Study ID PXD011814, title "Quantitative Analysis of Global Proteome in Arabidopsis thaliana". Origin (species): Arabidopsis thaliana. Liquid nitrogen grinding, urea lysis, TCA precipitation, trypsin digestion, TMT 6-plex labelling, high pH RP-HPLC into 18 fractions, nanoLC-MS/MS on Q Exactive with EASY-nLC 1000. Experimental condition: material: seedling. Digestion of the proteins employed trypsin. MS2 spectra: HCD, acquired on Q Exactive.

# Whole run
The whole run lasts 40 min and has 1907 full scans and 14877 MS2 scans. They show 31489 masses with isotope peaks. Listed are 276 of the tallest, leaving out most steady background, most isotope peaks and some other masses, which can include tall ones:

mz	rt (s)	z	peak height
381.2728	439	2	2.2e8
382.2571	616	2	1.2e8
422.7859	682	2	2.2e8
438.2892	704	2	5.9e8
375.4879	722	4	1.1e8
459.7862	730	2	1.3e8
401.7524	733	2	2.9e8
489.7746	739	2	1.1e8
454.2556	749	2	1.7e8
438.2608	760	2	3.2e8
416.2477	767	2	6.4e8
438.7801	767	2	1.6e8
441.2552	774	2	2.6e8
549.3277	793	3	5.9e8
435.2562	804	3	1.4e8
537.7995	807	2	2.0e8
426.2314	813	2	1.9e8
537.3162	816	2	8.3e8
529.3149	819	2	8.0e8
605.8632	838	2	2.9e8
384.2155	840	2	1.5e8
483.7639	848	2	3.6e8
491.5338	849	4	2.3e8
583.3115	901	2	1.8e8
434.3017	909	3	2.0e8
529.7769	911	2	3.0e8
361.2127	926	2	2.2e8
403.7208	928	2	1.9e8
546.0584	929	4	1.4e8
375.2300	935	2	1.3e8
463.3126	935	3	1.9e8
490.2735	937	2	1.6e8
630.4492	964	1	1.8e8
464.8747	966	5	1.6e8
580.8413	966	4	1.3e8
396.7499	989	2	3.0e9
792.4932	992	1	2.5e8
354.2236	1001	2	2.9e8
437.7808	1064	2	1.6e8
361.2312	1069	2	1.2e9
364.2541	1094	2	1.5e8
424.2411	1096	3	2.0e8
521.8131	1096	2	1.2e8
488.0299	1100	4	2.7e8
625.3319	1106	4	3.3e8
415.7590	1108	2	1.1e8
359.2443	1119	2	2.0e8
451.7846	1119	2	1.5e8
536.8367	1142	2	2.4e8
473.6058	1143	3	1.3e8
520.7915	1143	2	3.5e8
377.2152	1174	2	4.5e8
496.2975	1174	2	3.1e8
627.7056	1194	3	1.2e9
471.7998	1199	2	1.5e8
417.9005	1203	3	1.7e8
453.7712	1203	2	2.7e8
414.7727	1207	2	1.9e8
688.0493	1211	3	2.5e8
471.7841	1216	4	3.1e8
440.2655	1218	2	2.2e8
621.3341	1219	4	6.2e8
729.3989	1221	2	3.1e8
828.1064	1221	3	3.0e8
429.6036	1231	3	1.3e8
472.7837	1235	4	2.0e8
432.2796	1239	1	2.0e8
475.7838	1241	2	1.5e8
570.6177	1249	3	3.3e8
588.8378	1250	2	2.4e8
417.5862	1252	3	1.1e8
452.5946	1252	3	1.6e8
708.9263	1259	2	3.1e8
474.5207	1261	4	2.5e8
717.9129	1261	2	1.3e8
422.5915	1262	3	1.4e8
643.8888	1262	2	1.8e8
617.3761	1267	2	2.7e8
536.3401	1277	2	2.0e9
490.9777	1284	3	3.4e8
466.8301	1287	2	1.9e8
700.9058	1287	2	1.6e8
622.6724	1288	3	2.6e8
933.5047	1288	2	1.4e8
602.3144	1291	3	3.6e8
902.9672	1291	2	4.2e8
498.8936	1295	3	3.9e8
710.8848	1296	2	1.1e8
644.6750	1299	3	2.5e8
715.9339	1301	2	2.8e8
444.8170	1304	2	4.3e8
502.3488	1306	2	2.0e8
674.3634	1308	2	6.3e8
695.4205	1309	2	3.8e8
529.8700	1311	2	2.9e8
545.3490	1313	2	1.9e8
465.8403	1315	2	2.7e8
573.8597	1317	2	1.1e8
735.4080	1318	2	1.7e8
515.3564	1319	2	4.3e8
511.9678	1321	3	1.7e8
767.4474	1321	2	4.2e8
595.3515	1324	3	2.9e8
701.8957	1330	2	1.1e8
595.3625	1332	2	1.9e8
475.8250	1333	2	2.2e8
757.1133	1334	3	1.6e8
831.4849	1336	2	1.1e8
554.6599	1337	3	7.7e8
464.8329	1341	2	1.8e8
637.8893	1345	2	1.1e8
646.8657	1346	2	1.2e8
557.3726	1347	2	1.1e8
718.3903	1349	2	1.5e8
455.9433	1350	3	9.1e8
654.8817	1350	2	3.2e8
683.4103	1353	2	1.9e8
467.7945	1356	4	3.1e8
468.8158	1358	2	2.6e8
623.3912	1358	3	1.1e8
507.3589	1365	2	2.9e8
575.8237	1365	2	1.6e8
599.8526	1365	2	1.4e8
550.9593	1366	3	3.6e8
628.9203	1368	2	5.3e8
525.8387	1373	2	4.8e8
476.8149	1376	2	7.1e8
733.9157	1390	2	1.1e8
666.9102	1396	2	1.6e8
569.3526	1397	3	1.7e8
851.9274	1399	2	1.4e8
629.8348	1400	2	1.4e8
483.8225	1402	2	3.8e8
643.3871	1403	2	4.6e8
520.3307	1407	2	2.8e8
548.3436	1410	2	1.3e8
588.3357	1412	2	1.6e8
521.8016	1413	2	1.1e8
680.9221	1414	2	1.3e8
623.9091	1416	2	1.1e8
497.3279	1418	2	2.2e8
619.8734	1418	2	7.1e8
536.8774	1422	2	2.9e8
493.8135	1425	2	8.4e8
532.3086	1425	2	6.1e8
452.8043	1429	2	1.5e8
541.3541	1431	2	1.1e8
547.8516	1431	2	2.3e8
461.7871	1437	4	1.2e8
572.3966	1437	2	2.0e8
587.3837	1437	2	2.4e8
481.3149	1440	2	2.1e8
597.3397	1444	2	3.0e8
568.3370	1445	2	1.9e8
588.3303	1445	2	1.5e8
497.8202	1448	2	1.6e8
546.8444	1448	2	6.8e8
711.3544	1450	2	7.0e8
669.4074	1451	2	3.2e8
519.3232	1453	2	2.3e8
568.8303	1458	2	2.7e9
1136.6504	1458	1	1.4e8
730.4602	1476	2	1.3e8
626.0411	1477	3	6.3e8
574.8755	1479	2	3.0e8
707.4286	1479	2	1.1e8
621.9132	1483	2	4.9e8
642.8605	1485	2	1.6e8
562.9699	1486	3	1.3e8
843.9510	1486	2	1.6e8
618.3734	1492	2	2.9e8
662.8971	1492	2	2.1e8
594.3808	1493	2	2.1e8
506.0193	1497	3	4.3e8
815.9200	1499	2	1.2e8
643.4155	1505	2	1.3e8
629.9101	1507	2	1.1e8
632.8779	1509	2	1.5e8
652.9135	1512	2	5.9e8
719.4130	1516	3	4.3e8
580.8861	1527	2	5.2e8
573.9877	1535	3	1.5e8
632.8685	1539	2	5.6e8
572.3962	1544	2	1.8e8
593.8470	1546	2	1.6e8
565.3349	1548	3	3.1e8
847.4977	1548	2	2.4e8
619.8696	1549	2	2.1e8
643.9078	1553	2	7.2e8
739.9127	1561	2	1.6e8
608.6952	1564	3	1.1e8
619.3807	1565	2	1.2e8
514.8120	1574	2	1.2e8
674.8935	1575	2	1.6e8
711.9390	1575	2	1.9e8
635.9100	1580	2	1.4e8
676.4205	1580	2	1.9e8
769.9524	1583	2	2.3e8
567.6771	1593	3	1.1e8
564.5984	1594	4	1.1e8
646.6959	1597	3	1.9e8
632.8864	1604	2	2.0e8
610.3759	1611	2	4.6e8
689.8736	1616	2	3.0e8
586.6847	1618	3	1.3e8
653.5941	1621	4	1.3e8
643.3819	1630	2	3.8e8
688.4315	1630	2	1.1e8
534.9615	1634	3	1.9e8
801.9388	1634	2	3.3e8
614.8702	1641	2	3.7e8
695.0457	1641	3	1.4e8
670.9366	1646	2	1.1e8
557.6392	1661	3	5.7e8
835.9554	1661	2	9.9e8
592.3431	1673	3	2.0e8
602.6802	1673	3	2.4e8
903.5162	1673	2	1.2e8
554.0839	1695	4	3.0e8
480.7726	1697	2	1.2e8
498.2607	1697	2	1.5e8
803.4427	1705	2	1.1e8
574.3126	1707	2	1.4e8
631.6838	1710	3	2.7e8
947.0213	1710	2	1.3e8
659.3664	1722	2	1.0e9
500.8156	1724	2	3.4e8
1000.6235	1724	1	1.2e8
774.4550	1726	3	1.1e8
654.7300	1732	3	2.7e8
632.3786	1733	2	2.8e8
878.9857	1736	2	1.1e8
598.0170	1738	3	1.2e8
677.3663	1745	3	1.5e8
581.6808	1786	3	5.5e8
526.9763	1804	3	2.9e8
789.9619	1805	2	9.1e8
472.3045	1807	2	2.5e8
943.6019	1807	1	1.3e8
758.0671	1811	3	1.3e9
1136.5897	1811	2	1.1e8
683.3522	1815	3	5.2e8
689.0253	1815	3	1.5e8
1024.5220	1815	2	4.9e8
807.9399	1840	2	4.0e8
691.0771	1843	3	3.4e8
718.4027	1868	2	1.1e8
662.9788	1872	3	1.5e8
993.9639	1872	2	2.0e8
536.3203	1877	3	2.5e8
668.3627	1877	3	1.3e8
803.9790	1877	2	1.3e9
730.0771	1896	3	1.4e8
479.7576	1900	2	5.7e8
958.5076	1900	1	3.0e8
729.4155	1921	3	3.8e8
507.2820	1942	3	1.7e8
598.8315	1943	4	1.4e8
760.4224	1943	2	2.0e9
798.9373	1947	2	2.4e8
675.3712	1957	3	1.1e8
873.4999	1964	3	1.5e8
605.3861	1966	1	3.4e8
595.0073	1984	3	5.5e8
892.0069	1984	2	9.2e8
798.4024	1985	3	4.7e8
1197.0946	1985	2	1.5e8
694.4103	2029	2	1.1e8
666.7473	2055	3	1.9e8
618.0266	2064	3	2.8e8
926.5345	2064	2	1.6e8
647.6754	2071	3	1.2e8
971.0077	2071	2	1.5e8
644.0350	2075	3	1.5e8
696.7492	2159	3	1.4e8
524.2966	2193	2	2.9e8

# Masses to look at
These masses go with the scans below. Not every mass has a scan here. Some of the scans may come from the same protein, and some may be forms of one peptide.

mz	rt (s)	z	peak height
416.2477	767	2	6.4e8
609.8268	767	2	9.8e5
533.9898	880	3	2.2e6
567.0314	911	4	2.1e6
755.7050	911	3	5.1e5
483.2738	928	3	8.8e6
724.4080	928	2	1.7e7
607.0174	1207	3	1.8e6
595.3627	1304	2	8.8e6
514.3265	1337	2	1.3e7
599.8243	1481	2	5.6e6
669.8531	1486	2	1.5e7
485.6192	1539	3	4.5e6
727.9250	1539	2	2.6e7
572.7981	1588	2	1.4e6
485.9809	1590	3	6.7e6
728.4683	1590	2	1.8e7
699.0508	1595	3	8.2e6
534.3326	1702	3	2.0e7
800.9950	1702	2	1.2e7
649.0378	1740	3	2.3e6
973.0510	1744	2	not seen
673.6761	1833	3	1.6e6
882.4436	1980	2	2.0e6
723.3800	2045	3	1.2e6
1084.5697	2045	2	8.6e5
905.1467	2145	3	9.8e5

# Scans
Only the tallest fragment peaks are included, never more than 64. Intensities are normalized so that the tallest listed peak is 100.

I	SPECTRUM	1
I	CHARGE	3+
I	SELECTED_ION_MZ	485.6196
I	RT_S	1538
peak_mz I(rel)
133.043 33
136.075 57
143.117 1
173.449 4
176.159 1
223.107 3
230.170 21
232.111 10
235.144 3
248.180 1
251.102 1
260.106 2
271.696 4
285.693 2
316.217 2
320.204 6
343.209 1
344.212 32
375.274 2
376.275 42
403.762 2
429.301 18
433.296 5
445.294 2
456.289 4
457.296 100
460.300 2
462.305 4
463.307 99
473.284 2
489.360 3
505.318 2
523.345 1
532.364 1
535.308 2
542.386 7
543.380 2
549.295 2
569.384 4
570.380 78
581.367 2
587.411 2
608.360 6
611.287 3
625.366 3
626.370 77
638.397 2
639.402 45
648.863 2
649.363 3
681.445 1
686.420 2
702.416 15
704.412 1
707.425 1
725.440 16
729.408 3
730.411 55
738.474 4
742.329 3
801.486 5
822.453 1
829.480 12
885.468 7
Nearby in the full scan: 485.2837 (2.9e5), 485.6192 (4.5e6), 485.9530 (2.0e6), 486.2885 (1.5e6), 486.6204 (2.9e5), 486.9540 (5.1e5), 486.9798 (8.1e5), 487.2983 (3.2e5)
Assignment: (tmt)-NLIC(cam)VYSK(tmt)
Certainty: 0.99
Explained peaks:
133.043,immonium C(cam)
136.075,immonium Y
223.107,int YS-CO
230.170,cleaved tag
232.111,int C(cam)V-CO
251.102,int YS
260.106,int C(cam)V
316.217,a1
344.212,b1
376.275,y1
429.301,a2
445.294,y2-H2O
457.296,b2
463.307,y2
542.386,a3
570.380,b3
608.360,y3-H2O
626.370,y3
702.416,a4
707.425,y4-H2O
725.440,y4
730.411,b4
801.486,a5
829.480,b5
885.468,y5

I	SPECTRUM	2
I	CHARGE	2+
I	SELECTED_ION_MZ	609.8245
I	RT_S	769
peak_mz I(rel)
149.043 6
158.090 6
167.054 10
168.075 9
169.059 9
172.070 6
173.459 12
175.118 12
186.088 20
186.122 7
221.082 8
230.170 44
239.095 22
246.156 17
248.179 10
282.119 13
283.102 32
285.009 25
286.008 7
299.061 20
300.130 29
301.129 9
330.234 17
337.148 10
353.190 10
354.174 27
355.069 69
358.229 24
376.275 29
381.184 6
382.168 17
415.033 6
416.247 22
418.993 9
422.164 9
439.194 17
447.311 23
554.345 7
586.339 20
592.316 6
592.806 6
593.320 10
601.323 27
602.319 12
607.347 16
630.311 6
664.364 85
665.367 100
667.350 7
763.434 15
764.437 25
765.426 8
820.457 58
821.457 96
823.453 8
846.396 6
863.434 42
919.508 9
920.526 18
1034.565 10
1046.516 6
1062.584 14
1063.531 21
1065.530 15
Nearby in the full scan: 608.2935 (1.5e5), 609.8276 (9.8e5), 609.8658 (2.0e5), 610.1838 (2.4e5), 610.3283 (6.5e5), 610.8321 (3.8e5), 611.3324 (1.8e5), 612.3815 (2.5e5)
Assignment: QGNVGVGC(cam)AK(tmt)
Certainty: 0.99
Explained peaks:
158.090,a2
168.075,b2-H2O
169.059,b2-NH3
186.088,b2
230.170,cleaved tag
282.119,b3-H2O
283.102,b3-NH3
300.130,b3
376.275,y1
381.184,b4-H2O
382.168,b4-NH3
439.194,b5-NH3
447.311,y2
601.323,precursor-NH3 2+
607.347,y3
664.364,y4
763.434,y5
820.457,y6
919.508,y7

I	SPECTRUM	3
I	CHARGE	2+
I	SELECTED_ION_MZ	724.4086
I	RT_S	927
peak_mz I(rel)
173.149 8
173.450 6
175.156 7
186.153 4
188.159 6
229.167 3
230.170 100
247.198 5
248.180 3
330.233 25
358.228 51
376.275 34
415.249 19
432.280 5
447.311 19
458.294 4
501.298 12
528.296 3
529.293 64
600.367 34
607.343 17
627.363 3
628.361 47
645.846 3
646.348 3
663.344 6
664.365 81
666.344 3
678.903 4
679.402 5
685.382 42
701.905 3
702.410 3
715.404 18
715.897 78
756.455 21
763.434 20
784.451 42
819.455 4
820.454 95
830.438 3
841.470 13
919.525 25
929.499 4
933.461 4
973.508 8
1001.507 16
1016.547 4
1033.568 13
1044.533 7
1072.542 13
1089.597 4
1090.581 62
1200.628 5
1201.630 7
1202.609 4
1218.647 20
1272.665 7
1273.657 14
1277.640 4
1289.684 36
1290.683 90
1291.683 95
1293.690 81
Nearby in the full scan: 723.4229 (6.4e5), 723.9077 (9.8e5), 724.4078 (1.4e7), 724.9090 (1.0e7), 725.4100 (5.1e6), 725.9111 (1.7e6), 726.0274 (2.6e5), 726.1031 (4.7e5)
Against scan 2, this peptide measures about 229.17 Da heavier. Recurring here: that scan's y1, y2, y3, y4, y5, y6 and y7. Moved by the same mass: that scan's b2 to 415.249, b3 to 529.293.
Assignment: (tmt)-QGNVGVGC(cam)AK(tmt)
Certainty: 0.99
Explained peaks:
230.170,cleaved tag
330.233,a1
358.228,b1
376.275,y1
415.249,b2
447.311,y2
501.298,a3
529.293,b3
600.367,a4
607.343,y3
628.361,b4
664.365,y4
685.382,b5
715.404,precursor-H2O 2+
715.897,precursor-NH3 2+
756.455,a6
763.434,y5
784.451,b6
820.454,y6
841.470,b7
919.525,y7
973.508,a8
1001.507,b8
1016.547,y8-NH3
1033.568,y8
1072.542,b9
1090.581,y9

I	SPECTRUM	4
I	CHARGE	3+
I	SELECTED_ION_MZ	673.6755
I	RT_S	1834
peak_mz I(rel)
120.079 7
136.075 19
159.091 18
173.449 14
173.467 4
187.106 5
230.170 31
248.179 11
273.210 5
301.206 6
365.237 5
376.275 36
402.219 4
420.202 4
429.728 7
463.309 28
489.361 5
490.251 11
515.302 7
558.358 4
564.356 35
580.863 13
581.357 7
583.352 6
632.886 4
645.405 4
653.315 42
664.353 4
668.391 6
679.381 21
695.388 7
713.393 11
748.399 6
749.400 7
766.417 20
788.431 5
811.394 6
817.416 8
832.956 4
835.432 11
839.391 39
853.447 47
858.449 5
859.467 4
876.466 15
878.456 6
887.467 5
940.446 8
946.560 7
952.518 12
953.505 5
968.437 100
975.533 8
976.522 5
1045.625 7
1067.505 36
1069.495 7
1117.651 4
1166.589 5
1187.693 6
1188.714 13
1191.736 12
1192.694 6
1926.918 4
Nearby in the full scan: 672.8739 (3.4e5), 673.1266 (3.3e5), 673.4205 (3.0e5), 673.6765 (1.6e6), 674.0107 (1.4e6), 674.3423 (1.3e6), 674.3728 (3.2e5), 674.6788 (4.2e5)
Assignment: (tmt)-EMYWEVVSSDTSK(tmt)
Certainty: 0.99
Explained peaks:
136.075,immonium Y
159.091,immonium W
187.106,int VS
230.170,cleaved tag
376.275,y1
463.309,y2
490.251,b2
564.356,y3
653.315,b3
679.381,y4
748.399,y5-H2O
749.400,y5-NH3
766.417,y5
811.394,a4
835.432,y6-H2O
839.391,b4
853.447,y6
940.446,a5
952.518,y7
968.437,b5
1067.505,b6
1166.589,b7

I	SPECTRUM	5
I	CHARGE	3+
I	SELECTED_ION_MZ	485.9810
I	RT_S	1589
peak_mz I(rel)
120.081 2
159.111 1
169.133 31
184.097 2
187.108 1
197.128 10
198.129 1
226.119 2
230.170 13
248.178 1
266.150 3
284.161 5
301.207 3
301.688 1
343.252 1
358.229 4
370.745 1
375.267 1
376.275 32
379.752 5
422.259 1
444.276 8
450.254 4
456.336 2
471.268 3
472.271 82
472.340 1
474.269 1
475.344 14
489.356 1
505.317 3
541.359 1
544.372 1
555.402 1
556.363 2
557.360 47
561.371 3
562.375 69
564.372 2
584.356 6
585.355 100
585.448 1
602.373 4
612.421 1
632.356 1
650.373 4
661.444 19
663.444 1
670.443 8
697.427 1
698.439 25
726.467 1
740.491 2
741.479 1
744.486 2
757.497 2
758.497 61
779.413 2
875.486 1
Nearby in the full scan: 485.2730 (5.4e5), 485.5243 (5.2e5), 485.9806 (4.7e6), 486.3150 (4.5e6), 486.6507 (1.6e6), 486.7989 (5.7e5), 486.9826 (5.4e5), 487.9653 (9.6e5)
Assignment: (tmt)-AGNLIPVSVK(tmt)
Certainty: 0.99
Explained peaks:
159.111,int VS-CO
169.133,int PV-CO
187.108,int VS
197.128,int PV
230.170,cleaved tag
266.150,int PVS-H2O
284.161,int PVS
301.207,b1
358.229,b2
370.745,y5-H2O 2+
376.275,y1
379.752,y5 2+
444.276,a3
472.271,b3
475.344,y2
557.360,a4
562.375,y3
585.355,b4
661.444,y4
670.443,a5
698.439,b5
740.491,y5-H2O
758.497,y5

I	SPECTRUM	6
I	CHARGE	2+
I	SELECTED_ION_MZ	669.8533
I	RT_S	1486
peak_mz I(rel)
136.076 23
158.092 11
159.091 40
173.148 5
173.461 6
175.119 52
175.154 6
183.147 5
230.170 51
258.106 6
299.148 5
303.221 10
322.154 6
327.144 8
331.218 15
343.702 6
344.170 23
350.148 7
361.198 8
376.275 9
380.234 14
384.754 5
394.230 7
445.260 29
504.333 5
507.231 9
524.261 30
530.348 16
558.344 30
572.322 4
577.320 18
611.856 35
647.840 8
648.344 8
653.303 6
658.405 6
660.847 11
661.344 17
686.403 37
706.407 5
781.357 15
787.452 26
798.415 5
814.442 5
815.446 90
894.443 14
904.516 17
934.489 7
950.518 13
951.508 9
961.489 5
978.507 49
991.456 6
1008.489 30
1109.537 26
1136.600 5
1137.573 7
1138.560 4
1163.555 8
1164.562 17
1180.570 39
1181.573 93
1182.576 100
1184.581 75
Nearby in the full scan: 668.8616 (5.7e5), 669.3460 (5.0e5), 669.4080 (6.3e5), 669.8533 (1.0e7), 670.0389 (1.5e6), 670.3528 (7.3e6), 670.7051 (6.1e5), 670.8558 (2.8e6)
Assignment: (tmt)-TNIQEYWR
Certainty: 0.99
Explained peaks:
136.076,immonium Y
158.092,y1-NH3
159.091,immonium W
175.119,y1
230.170,cleaved tag
258.106,int QE
303.221,a1
322.154,int YW-CO
331.218,b1
344.170,y2-NH3
350.148,int YW
361.198,y2
445.260,b2
507.231,y3-NH3
524.261,y3
530.348,a3
558.344,b3
653.303,y4
658.405,a4
660.847,precursor-H2O 2+
661.344,precursor-NH3 2+
686.403,b4
781.357,y5
787.452,a5
798.415,b5-NH3
815.446,b5
894.443,y6
950.518,a6
961.489,b6-NH3
978.507,b6
991.456,y7-NH3
1008.489,y7

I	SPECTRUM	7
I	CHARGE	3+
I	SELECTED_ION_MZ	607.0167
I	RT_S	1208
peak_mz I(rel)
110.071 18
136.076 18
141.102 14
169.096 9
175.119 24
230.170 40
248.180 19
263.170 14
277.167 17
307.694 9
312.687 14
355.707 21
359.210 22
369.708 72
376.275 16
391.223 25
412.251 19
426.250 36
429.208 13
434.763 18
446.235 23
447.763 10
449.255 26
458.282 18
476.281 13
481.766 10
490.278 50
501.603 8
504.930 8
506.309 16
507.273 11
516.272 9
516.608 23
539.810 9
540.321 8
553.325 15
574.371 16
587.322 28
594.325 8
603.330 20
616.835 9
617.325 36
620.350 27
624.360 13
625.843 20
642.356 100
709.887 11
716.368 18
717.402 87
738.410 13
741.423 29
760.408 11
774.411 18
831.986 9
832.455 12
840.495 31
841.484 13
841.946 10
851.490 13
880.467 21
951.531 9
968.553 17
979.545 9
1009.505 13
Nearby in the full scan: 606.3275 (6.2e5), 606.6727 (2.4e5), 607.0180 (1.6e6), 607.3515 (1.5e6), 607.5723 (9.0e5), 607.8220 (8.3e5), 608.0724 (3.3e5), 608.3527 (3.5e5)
Assignment: (tmt)-VSHANLQVVPVPSSR
Certainty: 0.99
Explained peaks:
110.071,immonium H
175.119,y1
230.170,cleaved tag
277.167,b3 2+
312.687,b4 2+
369.708,b5 2+
426.250,b6 2+
429.208,y4-NH3
446.235,y4
481.766,b7-NH3 2+
490.278,b7 2+
539.810,b8 2+
553.325,b3
624.360,b4
642.356,y6
738.410,b5
741.423,y7
840.495,y8
851.490,b6
951.531,y9-NH3
968.553,y9
979.545,b7

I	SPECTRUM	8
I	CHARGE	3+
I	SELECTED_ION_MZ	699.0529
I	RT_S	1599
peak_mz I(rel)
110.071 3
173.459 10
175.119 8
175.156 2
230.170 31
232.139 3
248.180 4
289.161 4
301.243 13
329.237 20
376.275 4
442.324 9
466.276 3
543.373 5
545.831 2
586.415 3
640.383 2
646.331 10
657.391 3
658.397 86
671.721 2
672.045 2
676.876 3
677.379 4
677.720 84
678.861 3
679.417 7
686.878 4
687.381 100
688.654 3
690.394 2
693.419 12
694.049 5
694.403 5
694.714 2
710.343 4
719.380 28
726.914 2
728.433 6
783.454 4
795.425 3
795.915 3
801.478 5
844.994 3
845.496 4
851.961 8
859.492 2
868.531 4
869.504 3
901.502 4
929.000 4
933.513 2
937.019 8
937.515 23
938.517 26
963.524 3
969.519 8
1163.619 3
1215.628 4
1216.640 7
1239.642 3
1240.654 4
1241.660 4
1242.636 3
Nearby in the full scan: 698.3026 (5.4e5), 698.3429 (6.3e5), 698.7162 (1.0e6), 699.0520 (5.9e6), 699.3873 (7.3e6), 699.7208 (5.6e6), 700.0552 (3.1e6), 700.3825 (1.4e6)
Assignment: (tmt)-VITDPLC(cam)K(tmt)PFSM(ox)GR
Certainty: 0.99
Explained peaks:
175.119,y1
230.170,cleaved tag
232.139,y2
301.243,a1
329.237,b1
442.324,b2
543.373,b3
640.383,b4-H2O
646.331,y6-CH4SO
658.397,b4
677.720,precursor-CH4SO 3+
687.381,y10-CH4SO 2+
693.419,b8 2+
719.380,y10 2+
728.433,int PLC(cam)K(tmt)
868.531,b6
1163.619,y8-CH4SO

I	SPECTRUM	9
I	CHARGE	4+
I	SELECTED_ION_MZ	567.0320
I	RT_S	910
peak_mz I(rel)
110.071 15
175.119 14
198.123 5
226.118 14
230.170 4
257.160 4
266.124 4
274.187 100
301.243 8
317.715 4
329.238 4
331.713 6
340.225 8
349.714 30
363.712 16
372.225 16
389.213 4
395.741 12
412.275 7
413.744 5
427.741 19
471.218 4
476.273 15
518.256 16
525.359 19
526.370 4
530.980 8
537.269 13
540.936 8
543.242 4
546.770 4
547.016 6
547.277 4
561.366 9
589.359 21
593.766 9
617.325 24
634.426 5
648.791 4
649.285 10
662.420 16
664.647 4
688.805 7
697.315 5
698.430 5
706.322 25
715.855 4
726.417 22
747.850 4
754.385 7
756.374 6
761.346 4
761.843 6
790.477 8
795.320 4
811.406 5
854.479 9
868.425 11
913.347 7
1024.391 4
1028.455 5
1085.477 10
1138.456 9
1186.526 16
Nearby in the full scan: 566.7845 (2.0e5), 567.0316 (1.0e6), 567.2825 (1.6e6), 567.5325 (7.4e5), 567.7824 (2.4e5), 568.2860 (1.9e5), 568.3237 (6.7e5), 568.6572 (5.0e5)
Assignment: (tmt)-VM(ox)IHQPQTGC(cam)GGHVEDVR
Certainty: 0.99
Explained peaks:
110.071,immonium H
175.119,y1
198.123,int QP-CO
226.118,int QP
230.170,cleaved tag
257.160,y2-NH3
266.124,int HQ
274.187,y2
301.243,a1
329.238,b1
363.712,b4 2+
389.213,y3
412.275,b2-CH4SO
427.741,b5 2+
471.218,y13 3+
476.273,b2
518.256,y4
525.359,b3-CH4SO
543.242,y10 2+
561.366,a3
589.359,b3
593.766,y11 2+
617.325,y5
648.791,y12-H2O 2+
649.285,y12-NH3 2+
662.420,b4-CH4SO
664.647,b16 3+
697.315,y13-H2O 2+
706.322,y13 2+
726.417,b4
747.850,b12-NH3 2+
754.385,y6
756.374,b12 2+
761.346,y14-H2O 2+
761.843,y14-NH3 2+
790.477,b5-CH4SO
811.406,y7
854.479,b5
868.425,y8
1028.455,y9
1085.477,y10
1186.526,y11

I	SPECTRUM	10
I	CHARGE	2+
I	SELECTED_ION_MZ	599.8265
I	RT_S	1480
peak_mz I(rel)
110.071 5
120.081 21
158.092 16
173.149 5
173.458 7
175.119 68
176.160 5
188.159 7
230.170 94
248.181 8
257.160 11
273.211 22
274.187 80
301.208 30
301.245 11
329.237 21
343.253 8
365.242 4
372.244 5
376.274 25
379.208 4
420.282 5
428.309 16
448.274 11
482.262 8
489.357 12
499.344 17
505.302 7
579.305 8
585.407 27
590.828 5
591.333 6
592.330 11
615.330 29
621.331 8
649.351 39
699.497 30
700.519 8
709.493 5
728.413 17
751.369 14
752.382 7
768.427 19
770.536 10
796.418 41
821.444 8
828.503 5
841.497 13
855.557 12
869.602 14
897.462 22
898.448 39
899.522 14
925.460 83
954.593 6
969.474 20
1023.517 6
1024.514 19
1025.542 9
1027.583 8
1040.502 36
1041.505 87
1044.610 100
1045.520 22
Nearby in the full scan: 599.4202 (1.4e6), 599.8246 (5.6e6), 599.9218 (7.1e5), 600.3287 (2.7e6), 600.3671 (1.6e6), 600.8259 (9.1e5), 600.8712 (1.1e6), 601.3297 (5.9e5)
Assignment: (tmt)-AFGSGFEVR
Certainty: 0.99
Explained peaks:
120.081,immonium F
158.092,y1-NH3
175.119,y1
230.170,cleaved tag
257.160,y2-NH3
273.211,a1
274.187,y2
301.208,b1
420.282,a2
448.274,b2
505.302,b3
592.330,b4
649.351,b5
751.369,y7
768.427,a6
796.418,b6
897.462,a7
898.448,y8
925.460,b7

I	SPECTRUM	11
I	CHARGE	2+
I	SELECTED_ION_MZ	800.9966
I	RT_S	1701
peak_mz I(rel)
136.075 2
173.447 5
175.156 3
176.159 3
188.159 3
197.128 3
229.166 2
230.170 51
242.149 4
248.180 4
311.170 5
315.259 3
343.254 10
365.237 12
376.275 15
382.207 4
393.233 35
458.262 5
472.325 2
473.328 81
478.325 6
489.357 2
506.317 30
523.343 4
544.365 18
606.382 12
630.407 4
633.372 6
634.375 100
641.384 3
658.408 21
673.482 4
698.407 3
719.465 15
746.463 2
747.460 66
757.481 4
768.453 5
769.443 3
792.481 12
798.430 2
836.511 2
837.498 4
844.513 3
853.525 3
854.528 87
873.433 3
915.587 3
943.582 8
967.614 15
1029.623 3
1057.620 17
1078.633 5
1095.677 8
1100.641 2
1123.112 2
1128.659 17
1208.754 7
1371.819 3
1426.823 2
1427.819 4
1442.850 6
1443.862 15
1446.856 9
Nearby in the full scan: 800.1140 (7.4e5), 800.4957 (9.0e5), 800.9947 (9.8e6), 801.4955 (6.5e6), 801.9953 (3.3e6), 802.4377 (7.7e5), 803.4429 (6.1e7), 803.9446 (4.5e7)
Assignment: (tmt)-YLQLPVNAPK(tmt)
Certainty: 0.99
Explained peaks:
136.075,immonium Y
197.128,int PV
230.170,cleaved tag
242.149,int LQ
311.170,int PVN
365.237,a1
376.275,y1
382.207,int PVNA
393.233,b1
473.328,y2
478.325,a2
506.317,b2
544.365,y3
606.382,a3
634.375,b3
641.384,y4-NH3
658.408,y4
719.465,a4
747.460,b4
757.481,y5
792.481,precursor-NH3 2+
837.498,y6-NH3
844.513,b5
854.528,y6
915.587,a6
943.582,b6
967.614,y7
1029.623,a7
1057.620,b7
1095.677,y8
1128.659,b8
1208.754,y9

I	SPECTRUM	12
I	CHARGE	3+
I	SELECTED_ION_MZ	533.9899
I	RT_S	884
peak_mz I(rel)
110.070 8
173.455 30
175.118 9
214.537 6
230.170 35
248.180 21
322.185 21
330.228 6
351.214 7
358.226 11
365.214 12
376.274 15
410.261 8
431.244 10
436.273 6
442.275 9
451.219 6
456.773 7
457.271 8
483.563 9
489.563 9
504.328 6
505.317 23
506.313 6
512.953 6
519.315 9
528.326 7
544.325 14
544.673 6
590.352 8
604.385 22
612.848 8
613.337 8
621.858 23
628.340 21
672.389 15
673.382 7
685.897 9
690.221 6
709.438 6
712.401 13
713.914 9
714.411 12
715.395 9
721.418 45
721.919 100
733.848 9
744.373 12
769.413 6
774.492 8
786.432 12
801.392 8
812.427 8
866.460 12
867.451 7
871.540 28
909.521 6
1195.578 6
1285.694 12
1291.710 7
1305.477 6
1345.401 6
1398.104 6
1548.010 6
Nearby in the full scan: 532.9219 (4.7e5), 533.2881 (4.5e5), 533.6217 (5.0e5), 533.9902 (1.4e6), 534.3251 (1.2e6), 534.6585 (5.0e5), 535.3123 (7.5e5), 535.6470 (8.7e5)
Assignment: (tmt)-QSQRPGLVEK(tmt)
Certainty: 0.85
Explained peaks:
230.170,cleaved tag
330.228,a1
358.226,b1
365.214,b4 2+
376.274,y1
436.273,y6 2+
505.317,y2
604.385,y3
612.848,b9 2+
712.401,b4-NH3
774.492,y5
866.460,b6-NH3
871.540,y6
Probable co-eluting peptide: (tmt)-GGSLQNPSPTAPSR (3+), giving y1 175.118, b3 431.244, b4 544.325, y6 628.340, b5 672.389, b6 786.432, y8 812.427

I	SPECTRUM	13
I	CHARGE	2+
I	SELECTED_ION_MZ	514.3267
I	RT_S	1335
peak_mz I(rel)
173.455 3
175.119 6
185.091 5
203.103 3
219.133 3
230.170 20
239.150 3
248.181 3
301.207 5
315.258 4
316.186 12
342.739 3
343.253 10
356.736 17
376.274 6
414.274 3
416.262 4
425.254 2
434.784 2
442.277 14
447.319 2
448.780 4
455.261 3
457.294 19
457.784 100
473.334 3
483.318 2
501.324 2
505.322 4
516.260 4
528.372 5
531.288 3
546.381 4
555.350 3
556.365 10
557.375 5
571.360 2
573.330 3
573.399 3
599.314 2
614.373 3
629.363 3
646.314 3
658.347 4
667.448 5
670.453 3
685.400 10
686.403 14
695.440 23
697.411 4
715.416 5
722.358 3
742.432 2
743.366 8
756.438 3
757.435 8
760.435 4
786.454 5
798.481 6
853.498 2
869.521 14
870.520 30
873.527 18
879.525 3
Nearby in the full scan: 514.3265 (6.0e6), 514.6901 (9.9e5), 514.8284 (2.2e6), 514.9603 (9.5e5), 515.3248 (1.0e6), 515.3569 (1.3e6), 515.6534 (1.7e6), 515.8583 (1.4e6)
Assignment: (tmt)-LNVRPSI
Certainty: 0.98
Explained peaks:
219.133,y2
230.170,cleaved tag
315.258,a1
316.186,y3
343.253,b1
356.736,b4 2+
448.780,b6 2+
455.261,y4-NH3
457.294,b2
505.322,precursor-H2O 2+
528.372,a3
556.365,b3
571.360,y5
685.400,y6
695.440,b4-NH3
879.525,b6-NH3

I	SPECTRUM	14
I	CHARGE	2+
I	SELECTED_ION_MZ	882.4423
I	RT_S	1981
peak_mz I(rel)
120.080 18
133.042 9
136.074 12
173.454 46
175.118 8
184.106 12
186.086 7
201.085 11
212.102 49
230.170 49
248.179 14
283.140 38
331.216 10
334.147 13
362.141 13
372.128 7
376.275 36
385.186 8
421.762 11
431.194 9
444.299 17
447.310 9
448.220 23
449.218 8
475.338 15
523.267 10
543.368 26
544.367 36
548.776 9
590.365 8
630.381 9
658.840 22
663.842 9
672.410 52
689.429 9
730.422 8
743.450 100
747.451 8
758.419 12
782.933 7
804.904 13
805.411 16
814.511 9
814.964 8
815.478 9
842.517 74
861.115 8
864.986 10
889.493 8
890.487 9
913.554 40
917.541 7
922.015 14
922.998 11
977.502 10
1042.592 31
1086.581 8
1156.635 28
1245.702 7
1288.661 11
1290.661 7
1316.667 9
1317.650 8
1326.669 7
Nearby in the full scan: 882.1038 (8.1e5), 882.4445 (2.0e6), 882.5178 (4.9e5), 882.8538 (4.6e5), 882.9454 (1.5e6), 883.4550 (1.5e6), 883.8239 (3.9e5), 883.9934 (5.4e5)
Assignment: no confident match

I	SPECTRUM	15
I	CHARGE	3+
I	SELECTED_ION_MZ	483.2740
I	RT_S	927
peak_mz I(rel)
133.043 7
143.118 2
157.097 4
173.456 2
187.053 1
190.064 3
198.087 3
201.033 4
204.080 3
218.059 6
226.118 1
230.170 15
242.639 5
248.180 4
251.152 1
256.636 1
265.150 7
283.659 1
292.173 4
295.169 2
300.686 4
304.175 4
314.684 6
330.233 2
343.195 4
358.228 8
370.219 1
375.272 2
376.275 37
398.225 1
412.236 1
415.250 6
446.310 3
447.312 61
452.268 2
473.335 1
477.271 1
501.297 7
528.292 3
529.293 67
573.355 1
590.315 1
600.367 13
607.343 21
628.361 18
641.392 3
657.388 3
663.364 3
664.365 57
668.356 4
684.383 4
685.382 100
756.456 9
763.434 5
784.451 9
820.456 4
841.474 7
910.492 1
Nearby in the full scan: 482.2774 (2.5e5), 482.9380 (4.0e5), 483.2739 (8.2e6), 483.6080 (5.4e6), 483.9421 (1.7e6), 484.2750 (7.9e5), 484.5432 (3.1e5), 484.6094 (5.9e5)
The same neutral mass as scan 3, in a different charge state and at about the same time. The peaks in common include that scan's b6, b7, y1, y2, y3, y4, y5 and y6.
Assignment: (tmt)-QGNVGVGC(cam)AK(tmt)
Certainty: 0.99
Explained peaks:
133.043,immonium C(cam)
157.097,int VG
190.064,int GC(cam)-CO
218.059,int GC(cam)
230.170,cleaved tag
304.175,y3 2+
330.233,a1
358.228,b1
376.275,y1
398.225,b2-NH3
415.250,b2
447.312,y2
477.271,precursor-H2O 3+
501.297,a3
529.293,b3
590.315,y3-NH3
600.367,a4
607.343,y3
628.361,b4
657.388,a5
664.365,y4
668.356,b5-NH3
685.382,b5
756.456,a6
763.434,y5
784.451,b6
820.456,y6
841.474,b7

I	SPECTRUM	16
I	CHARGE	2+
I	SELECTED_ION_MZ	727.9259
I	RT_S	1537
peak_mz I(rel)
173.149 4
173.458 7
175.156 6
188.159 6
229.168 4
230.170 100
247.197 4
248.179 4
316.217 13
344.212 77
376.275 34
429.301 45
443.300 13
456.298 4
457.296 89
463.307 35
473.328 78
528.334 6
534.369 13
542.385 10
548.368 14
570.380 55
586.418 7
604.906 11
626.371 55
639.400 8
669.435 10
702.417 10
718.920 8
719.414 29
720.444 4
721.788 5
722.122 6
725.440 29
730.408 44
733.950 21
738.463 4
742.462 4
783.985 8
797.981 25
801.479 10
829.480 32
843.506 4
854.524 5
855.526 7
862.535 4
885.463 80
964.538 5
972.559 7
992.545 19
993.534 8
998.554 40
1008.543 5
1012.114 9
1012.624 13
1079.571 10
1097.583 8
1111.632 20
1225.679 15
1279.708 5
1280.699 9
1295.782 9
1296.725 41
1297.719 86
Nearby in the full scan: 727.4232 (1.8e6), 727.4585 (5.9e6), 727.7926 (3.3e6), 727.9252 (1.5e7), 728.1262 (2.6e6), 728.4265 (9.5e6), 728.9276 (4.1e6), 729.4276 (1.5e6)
The same neutral mass as scan 1, at another charge and at about the same time. Recurring here: that scan's b3, b4, b5, y1, y2, y3, y4 and y5.
Assignment: (tmt)-NLIC(cam)VYSK(tmt)
Certainty: 0.99
Explained peaks:
230.170,cleaved tag
316.217,a1
344.212,b1
376.275,y1
429.301,a2
457.296,b2
463.307,y2
542.385,a3
570.380,b3
626.371,y3
702.417,a4
718.920,precursor-H2O 2+
719.414,precursor-NH3 2+
725.440,y4
730.408,b4
801.479,a5
829.480,b5
885.463,y5
992.545,b6
998.554,y6
1079.571,b7
1111.632,y7

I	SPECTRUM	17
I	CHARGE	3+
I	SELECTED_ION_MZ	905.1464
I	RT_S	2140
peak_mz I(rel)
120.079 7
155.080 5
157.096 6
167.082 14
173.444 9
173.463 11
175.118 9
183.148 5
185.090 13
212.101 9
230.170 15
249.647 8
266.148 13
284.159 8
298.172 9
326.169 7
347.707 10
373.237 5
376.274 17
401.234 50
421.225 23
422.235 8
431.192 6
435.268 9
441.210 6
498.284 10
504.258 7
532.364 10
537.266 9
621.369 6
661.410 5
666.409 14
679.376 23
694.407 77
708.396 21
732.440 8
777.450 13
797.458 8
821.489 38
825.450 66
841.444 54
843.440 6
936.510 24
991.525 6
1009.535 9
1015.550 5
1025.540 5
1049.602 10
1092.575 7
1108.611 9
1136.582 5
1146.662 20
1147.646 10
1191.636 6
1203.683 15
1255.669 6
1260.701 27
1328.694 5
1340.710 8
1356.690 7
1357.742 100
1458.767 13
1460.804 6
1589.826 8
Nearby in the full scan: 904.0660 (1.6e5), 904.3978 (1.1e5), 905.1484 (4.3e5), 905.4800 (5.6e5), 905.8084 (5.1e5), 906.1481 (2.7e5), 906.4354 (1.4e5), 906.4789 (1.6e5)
Assignment: (tmt)-GNPPVMPSVM(ox)TPGGPLDLSSVLFR
Certainty: 0.80
Runners-up: (tmt)-GNPPVM(ox)PSVMTPGGPLDLSSVLFR 0.20
Explained peaks (top candidate):
120.079,immonium F
155.080,int PG
157.096,int PS-CO
167.082,int PS-H2O
175.118,y1
185.090,int PS
212.101,int NP
230.170,cleaved tag
266.148,int PSV-H2O
284.159,int PSV
326.169,int PLD
373.237,a2
401.234,b2
431.192,int PSVM(ox)
435.268,y3
498.284,b3
537.266,int PGGPLD
621.369,y5
666.409,a5
679.376,y13 2+
694.407,b5
708.396,y6
797.458,a6
821.489,y7
825.450,b6
936.510,y8
991.525,b8-H2O
1009.535,b8
1049.602,y9
1108.611,b9
1146.662,y10
1191.636,b10-CH4SO
1203.683,y11
1260.701,y12
1328.694,a11
1340.710,y13-NH3
1356.690,b11
1357.742,y13
1458.767,y14

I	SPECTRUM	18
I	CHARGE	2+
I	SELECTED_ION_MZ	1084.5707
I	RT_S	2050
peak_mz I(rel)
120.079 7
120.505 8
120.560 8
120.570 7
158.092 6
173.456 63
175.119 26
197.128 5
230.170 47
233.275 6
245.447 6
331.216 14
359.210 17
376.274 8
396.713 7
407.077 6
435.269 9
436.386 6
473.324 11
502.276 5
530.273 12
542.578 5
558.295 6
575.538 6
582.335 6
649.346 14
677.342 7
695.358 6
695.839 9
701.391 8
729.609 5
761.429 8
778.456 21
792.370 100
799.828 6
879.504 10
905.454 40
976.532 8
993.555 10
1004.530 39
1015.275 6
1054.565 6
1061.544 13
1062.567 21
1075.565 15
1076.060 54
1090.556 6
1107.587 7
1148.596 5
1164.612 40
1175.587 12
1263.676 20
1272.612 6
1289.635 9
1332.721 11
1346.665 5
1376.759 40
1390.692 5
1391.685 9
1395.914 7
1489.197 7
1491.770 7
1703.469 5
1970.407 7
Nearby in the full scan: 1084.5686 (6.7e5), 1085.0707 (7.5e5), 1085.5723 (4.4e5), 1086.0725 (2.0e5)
Assignment: (tmt)-EGNFDLVGNNTPVFFIR
Certainty: 0.99
Explained peaks:
120.079,immonium F
158.092,y1-NH3
175.119,y1
197.128,int PV
230.170,cleaved tag
331.216,a1
359.210,b1
435.269,y3
502.276,a3
530.273,b3
582.335,y4
649.346,a4
677.342,b4
761.429,y6-NH3
778.456,y6
792.370,b5
879.504,y7
905.454,b6
976.532,y8-NH3
993.555,y8
1004.530,b7
1061.544,b8
1075.565,precursor-H2O 2+
1076.060,precursor-NH3 2+
1090.556,y9-NH3
1107.587,y9
1164.612,y10
1175.587,b9
1263.676,y11
1272.612,b10-NH3
1289.635,b10
1376.759,y12
1390.692,b11
1391.685,b11 iso1
1491.770,y13

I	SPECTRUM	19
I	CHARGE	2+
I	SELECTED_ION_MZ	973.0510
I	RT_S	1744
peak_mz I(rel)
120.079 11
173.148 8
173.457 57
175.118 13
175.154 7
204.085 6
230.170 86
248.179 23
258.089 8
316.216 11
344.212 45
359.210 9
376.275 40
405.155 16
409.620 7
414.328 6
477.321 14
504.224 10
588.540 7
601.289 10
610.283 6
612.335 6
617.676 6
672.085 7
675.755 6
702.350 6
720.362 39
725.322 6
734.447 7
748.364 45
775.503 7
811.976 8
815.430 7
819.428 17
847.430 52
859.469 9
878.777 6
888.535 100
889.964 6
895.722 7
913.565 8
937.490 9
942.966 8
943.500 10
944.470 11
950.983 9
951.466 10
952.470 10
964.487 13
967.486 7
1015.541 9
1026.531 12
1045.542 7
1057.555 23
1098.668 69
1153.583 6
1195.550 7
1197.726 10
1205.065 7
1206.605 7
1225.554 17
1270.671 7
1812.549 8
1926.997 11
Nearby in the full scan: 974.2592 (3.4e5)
Assignment: (tmt)-NPC(cam)FVPIPGSGLTK(tmt)
Certainty: 0.99
Explained peaks:
120.079,immonium F
230.170,cleaved tag
258.089,int PC(cam)
316.216,a1
344.212,b1
376.275,y1
405.155,int PC(cam)F
477.321,y2
504.224,int PC(cam)FV
601.289,b3
720.362,a4
734.447,y5
748.364,b4
847.430,b5
888.535,y7
944.470,b6
1057.555,b7
1098.668,y9
1197.726,y10

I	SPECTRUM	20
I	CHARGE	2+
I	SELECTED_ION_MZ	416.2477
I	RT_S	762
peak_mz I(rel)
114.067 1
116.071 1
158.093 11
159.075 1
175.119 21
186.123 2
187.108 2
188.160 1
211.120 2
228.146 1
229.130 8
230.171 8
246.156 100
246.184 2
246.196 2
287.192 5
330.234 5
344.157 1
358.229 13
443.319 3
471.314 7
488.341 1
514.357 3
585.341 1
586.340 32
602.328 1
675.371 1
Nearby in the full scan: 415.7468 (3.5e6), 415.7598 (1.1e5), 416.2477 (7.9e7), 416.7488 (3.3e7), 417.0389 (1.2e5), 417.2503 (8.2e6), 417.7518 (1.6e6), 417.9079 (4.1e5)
Assignment: no confident match

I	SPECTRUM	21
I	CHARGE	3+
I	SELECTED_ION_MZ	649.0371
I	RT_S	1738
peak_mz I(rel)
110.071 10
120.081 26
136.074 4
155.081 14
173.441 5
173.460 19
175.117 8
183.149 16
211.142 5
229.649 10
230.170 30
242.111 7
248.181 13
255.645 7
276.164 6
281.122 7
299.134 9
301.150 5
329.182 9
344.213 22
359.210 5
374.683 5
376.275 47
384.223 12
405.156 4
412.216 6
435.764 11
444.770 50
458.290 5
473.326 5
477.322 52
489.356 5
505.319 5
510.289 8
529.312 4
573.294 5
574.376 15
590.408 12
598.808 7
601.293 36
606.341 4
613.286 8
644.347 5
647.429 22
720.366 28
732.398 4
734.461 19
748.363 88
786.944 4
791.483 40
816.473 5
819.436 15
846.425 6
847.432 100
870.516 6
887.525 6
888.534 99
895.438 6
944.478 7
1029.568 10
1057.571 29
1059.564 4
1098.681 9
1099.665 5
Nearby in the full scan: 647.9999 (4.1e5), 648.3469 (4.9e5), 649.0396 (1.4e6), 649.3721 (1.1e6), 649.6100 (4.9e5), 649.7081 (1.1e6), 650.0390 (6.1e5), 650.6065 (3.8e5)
Same neutral mass as scan 19, at another charge and at about the same time. Recurring here: that scan's b5, b6, b7, y1, y2, y5, y7 and y9.
Assignment: (tmt)-NPC(cam)FVPIPGSGLTK(tmt)
Certainty: 0.99
Explained peaks:
120.081,immonium F
155.081,int PG
183.149,int PI-CO
211.142,int PI
230.170,cleaved tag
242.111,int PGS
299.134,int PGSG
344.213,b1
376.275,y1
405.156,int PC(cam)F
412.216,int PGSGL
435.764,y7-H2O 2+
444.770,y7 2+
477.322,y2
590.408,y3
601.293,b3
647.429,y4
720.366,a4
734.461,y5
748.363,b4
791.483,y6
819.436,a5
847.432,b5
870.516,y7-H2O
888.534,y7
944.478,b6
1029.568,a7
1057.571,b7
1098.681,y9

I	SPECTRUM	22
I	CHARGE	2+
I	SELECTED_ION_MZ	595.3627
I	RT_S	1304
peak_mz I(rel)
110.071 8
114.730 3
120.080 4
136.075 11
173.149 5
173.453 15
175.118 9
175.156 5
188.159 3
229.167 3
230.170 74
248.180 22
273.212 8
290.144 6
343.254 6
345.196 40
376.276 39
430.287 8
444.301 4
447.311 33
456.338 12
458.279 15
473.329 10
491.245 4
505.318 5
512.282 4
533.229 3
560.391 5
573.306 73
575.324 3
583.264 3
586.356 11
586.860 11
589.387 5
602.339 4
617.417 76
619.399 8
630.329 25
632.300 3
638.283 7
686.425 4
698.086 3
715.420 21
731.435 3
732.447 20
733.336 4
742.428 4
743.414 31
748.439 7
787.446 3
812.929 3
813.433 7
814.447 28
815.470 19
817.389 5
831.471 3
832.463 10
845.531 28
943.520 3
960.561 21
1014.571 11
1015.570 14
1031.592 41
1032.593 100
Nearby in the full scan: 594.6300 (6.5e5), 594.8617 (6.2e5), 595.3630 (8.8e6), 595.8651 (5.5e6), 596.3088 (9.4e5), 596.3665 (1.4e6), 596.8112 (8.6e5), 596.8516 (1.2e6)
Assignment: (tmt)-DLDGIAK(tmt)
Certainty: 0.99
Explained peaks:
230.170,cleaved tag
345.196,b1
376.276,y1
430.287,a2
447.311,y2
458.279,b2
560.391,y3
573.306,b3
586.356,precursor-H2O 2+
586.860,precursor-H2O 2+ iso1
617.417,y4
630.329,b4
715.420,y5-NH3
732.447,y5
743.414,b5
814.447,b6
845.531,y6

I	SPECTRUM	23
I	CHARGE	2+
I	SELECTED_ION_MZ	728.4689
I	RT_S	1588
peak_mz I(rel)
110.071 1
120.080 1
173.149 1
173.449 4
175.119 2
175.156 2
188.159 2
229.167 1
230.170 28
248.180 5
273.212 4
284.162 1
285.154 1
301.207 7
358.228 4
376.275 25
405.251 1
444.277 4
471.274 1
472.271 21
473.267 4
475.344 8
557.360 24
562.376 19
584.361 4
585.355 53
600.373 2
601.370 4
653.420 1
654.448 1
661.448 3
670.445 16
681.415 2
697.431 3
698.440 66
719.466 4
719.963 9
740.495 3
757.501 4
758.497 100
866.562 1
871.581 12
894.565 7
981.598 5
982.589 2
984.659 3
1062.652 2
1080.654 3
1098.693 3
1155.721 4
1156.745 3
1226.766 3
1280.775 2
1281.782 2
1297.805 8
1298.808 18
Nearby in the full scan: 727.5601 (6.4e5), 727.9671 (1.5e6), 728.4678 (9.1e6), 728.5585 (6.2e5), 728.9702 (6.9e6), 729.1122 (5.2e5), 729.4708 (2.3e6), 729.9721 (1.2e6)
The same neutral mass as scan 5, in a different charge state and at about the same time. The peaks in common include that scan's b3, b4, b5, y1, y2, y3, y4 and y5.
Assignment: (tmt)-AGNLIPVSVK(tmt)
Certainty: 0.99
Explained peaks:
230.170,cleaved tag
273.212,a1
284.162,int PVS
285.154,int GNL
301.207,b1
358.228,b2
376.275,y1
444.277,a3
472.271,b3
475.344,y2
557.360,a4
562.376,y3
585.355,b4
661.448,y4
670.445,a5
681.415,b5-NH3
698.440,b5
719.466,precursor-H2O 2+
719.963,precursor-NH3 2+
740.495,y5-H2O
758.497,y5
866.562,a7
871.581,y6
894.565,b7
981.598,b8
984.659,y7
1062.652,b9-H2O
1080.654,b9
1155.721,y9

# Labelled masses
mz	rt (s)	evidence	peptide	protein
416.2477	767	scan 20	no label	-
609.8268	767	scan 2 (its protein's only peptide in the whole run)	QGNVGVGC(cam)AK(tmt)	rps5 (rests on one peptide)
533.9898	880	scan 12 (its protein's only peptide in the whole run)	(tmt)-QSQRPGLVEK(tmt)	hypothetical protein (A0A7G2DZC5) (rests on one peptide)
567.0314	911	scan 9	(tmt)-VM(ox)IHQPQTGC(cam)GGHVEDVR	CLPP6
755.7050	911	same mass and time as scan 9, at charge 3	(tmt)-VM(ox)IHQPQTGC(cam)GGHVEDVR	CLPP6
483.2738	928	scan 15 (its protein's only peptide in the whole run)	(tmt)-QGNVGVGC(cam)AK(tmt)	rps5 (rests on one peptide)
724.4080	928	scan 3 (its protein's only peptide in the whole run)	(tmt)-QGNVGVGC(cam)AK(tmt)	rps5 (rests on one peptide)
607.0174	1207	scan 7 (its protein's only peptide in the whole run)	(tmt)-VSHANLQVVPVPSSR	At5g56900 (rests on one peptide)
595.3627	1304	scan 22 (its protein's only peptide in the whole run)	(tmt)-DLDGIAK(tmt)	CDC48C (rests on one peptide)
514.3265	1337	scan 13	(tmt)-LNVRPSI	CAT3 (or a close relative)
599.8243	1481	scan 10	(tmt)-AFGSGFEVR	Serine/threonine-protein phosphatase (A0A7G2EP35)
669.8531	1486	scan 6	(tmt)-TNIQEYWR	CAT3
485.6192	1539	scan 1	(tmt)-NLIC(cam)VYSK(tmt)	ATS1
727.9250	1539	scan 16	(tmt)-NLIC(cam)VYSK(tmt)	ATS1
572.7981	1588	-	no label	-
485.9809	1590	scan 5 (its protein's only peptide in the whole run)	(tmt)-AGNLIPVSVK(tmt)	T26J12.12 (rests on one peptide)
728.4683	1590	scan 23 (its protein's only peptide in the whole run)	(tmt)-AGNLIPVSVK(tmt)	T26J12.12 (rests on one peptide)
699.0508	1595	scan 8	(tmt)-VITDPLC(cam)K(tmt)PFSM(ox)GR	ATS1
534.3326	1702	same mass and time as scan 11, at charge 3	(tmt)-YLQLPVNAPK(tmt)	CAT3 (or a close relative)
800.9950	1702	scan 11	(tmt)-YLQLPVNAPK(tmt)	CAT3 (or a close relative)
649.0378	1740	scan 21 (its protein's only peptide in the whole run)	(tmt)-NPC(cam)FVPIPGSGLTK(tmt)	SPP (rests on one peptide)
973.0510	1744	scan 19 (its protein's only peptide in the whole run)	(tmt)-NPC(cam)FVPIPGSGLTK(tmt)	SPP (rests on one peptide)
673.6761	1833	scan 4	(tmt)-EMYWEVVSSDTSK(tmt)	Serine/threonine-protein phosphatase (A0A7G2EP35)
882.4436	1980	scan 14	no label	-
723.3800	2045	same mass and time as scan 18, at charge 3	(tmt)-EGNFDLVGNNTPVFFIR	CAT3
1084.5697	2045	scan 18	(tmt)-EGNFDLVGNNTPVFFIR	CAT3
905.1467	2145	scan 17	(tmt)-GNPPVMPSVM(ox)TPGGPLDLSSVLFR (site uncertain)	CLPP6

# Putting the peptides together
- Scans 1, 8 and 16: 2 peptides of Glycerol-3-phosphate acyltransferase, chloroplastic (ATS1, Q43307). These scans cover residues 261-282 of its 459 residues.
- Scans 4 and 10: 2 peptides of Serine/threonine-protein phosphatase (AT9943_LOCUS11533, A0A7G2EP35). These scans cover residues 674-682 and 714-726 of its 1150 residues.
- Scans 6, 11, 13 and 18: 4 peptides of Catalase-3 (CAT3, Q42547). These scans cover residues 130-146, 164-171, 360-369 and 486-492 of its 492 residues. 2 of the peptides could also come from a close relative.
- Scans 9 and 17: 2 peptides of ATP-dependent Clp protease proteolytic subunit 6, chloroplastic (CLPP6, Q9SAA2). These scans cover residues 80-103 and 197-214 of its 271 residues.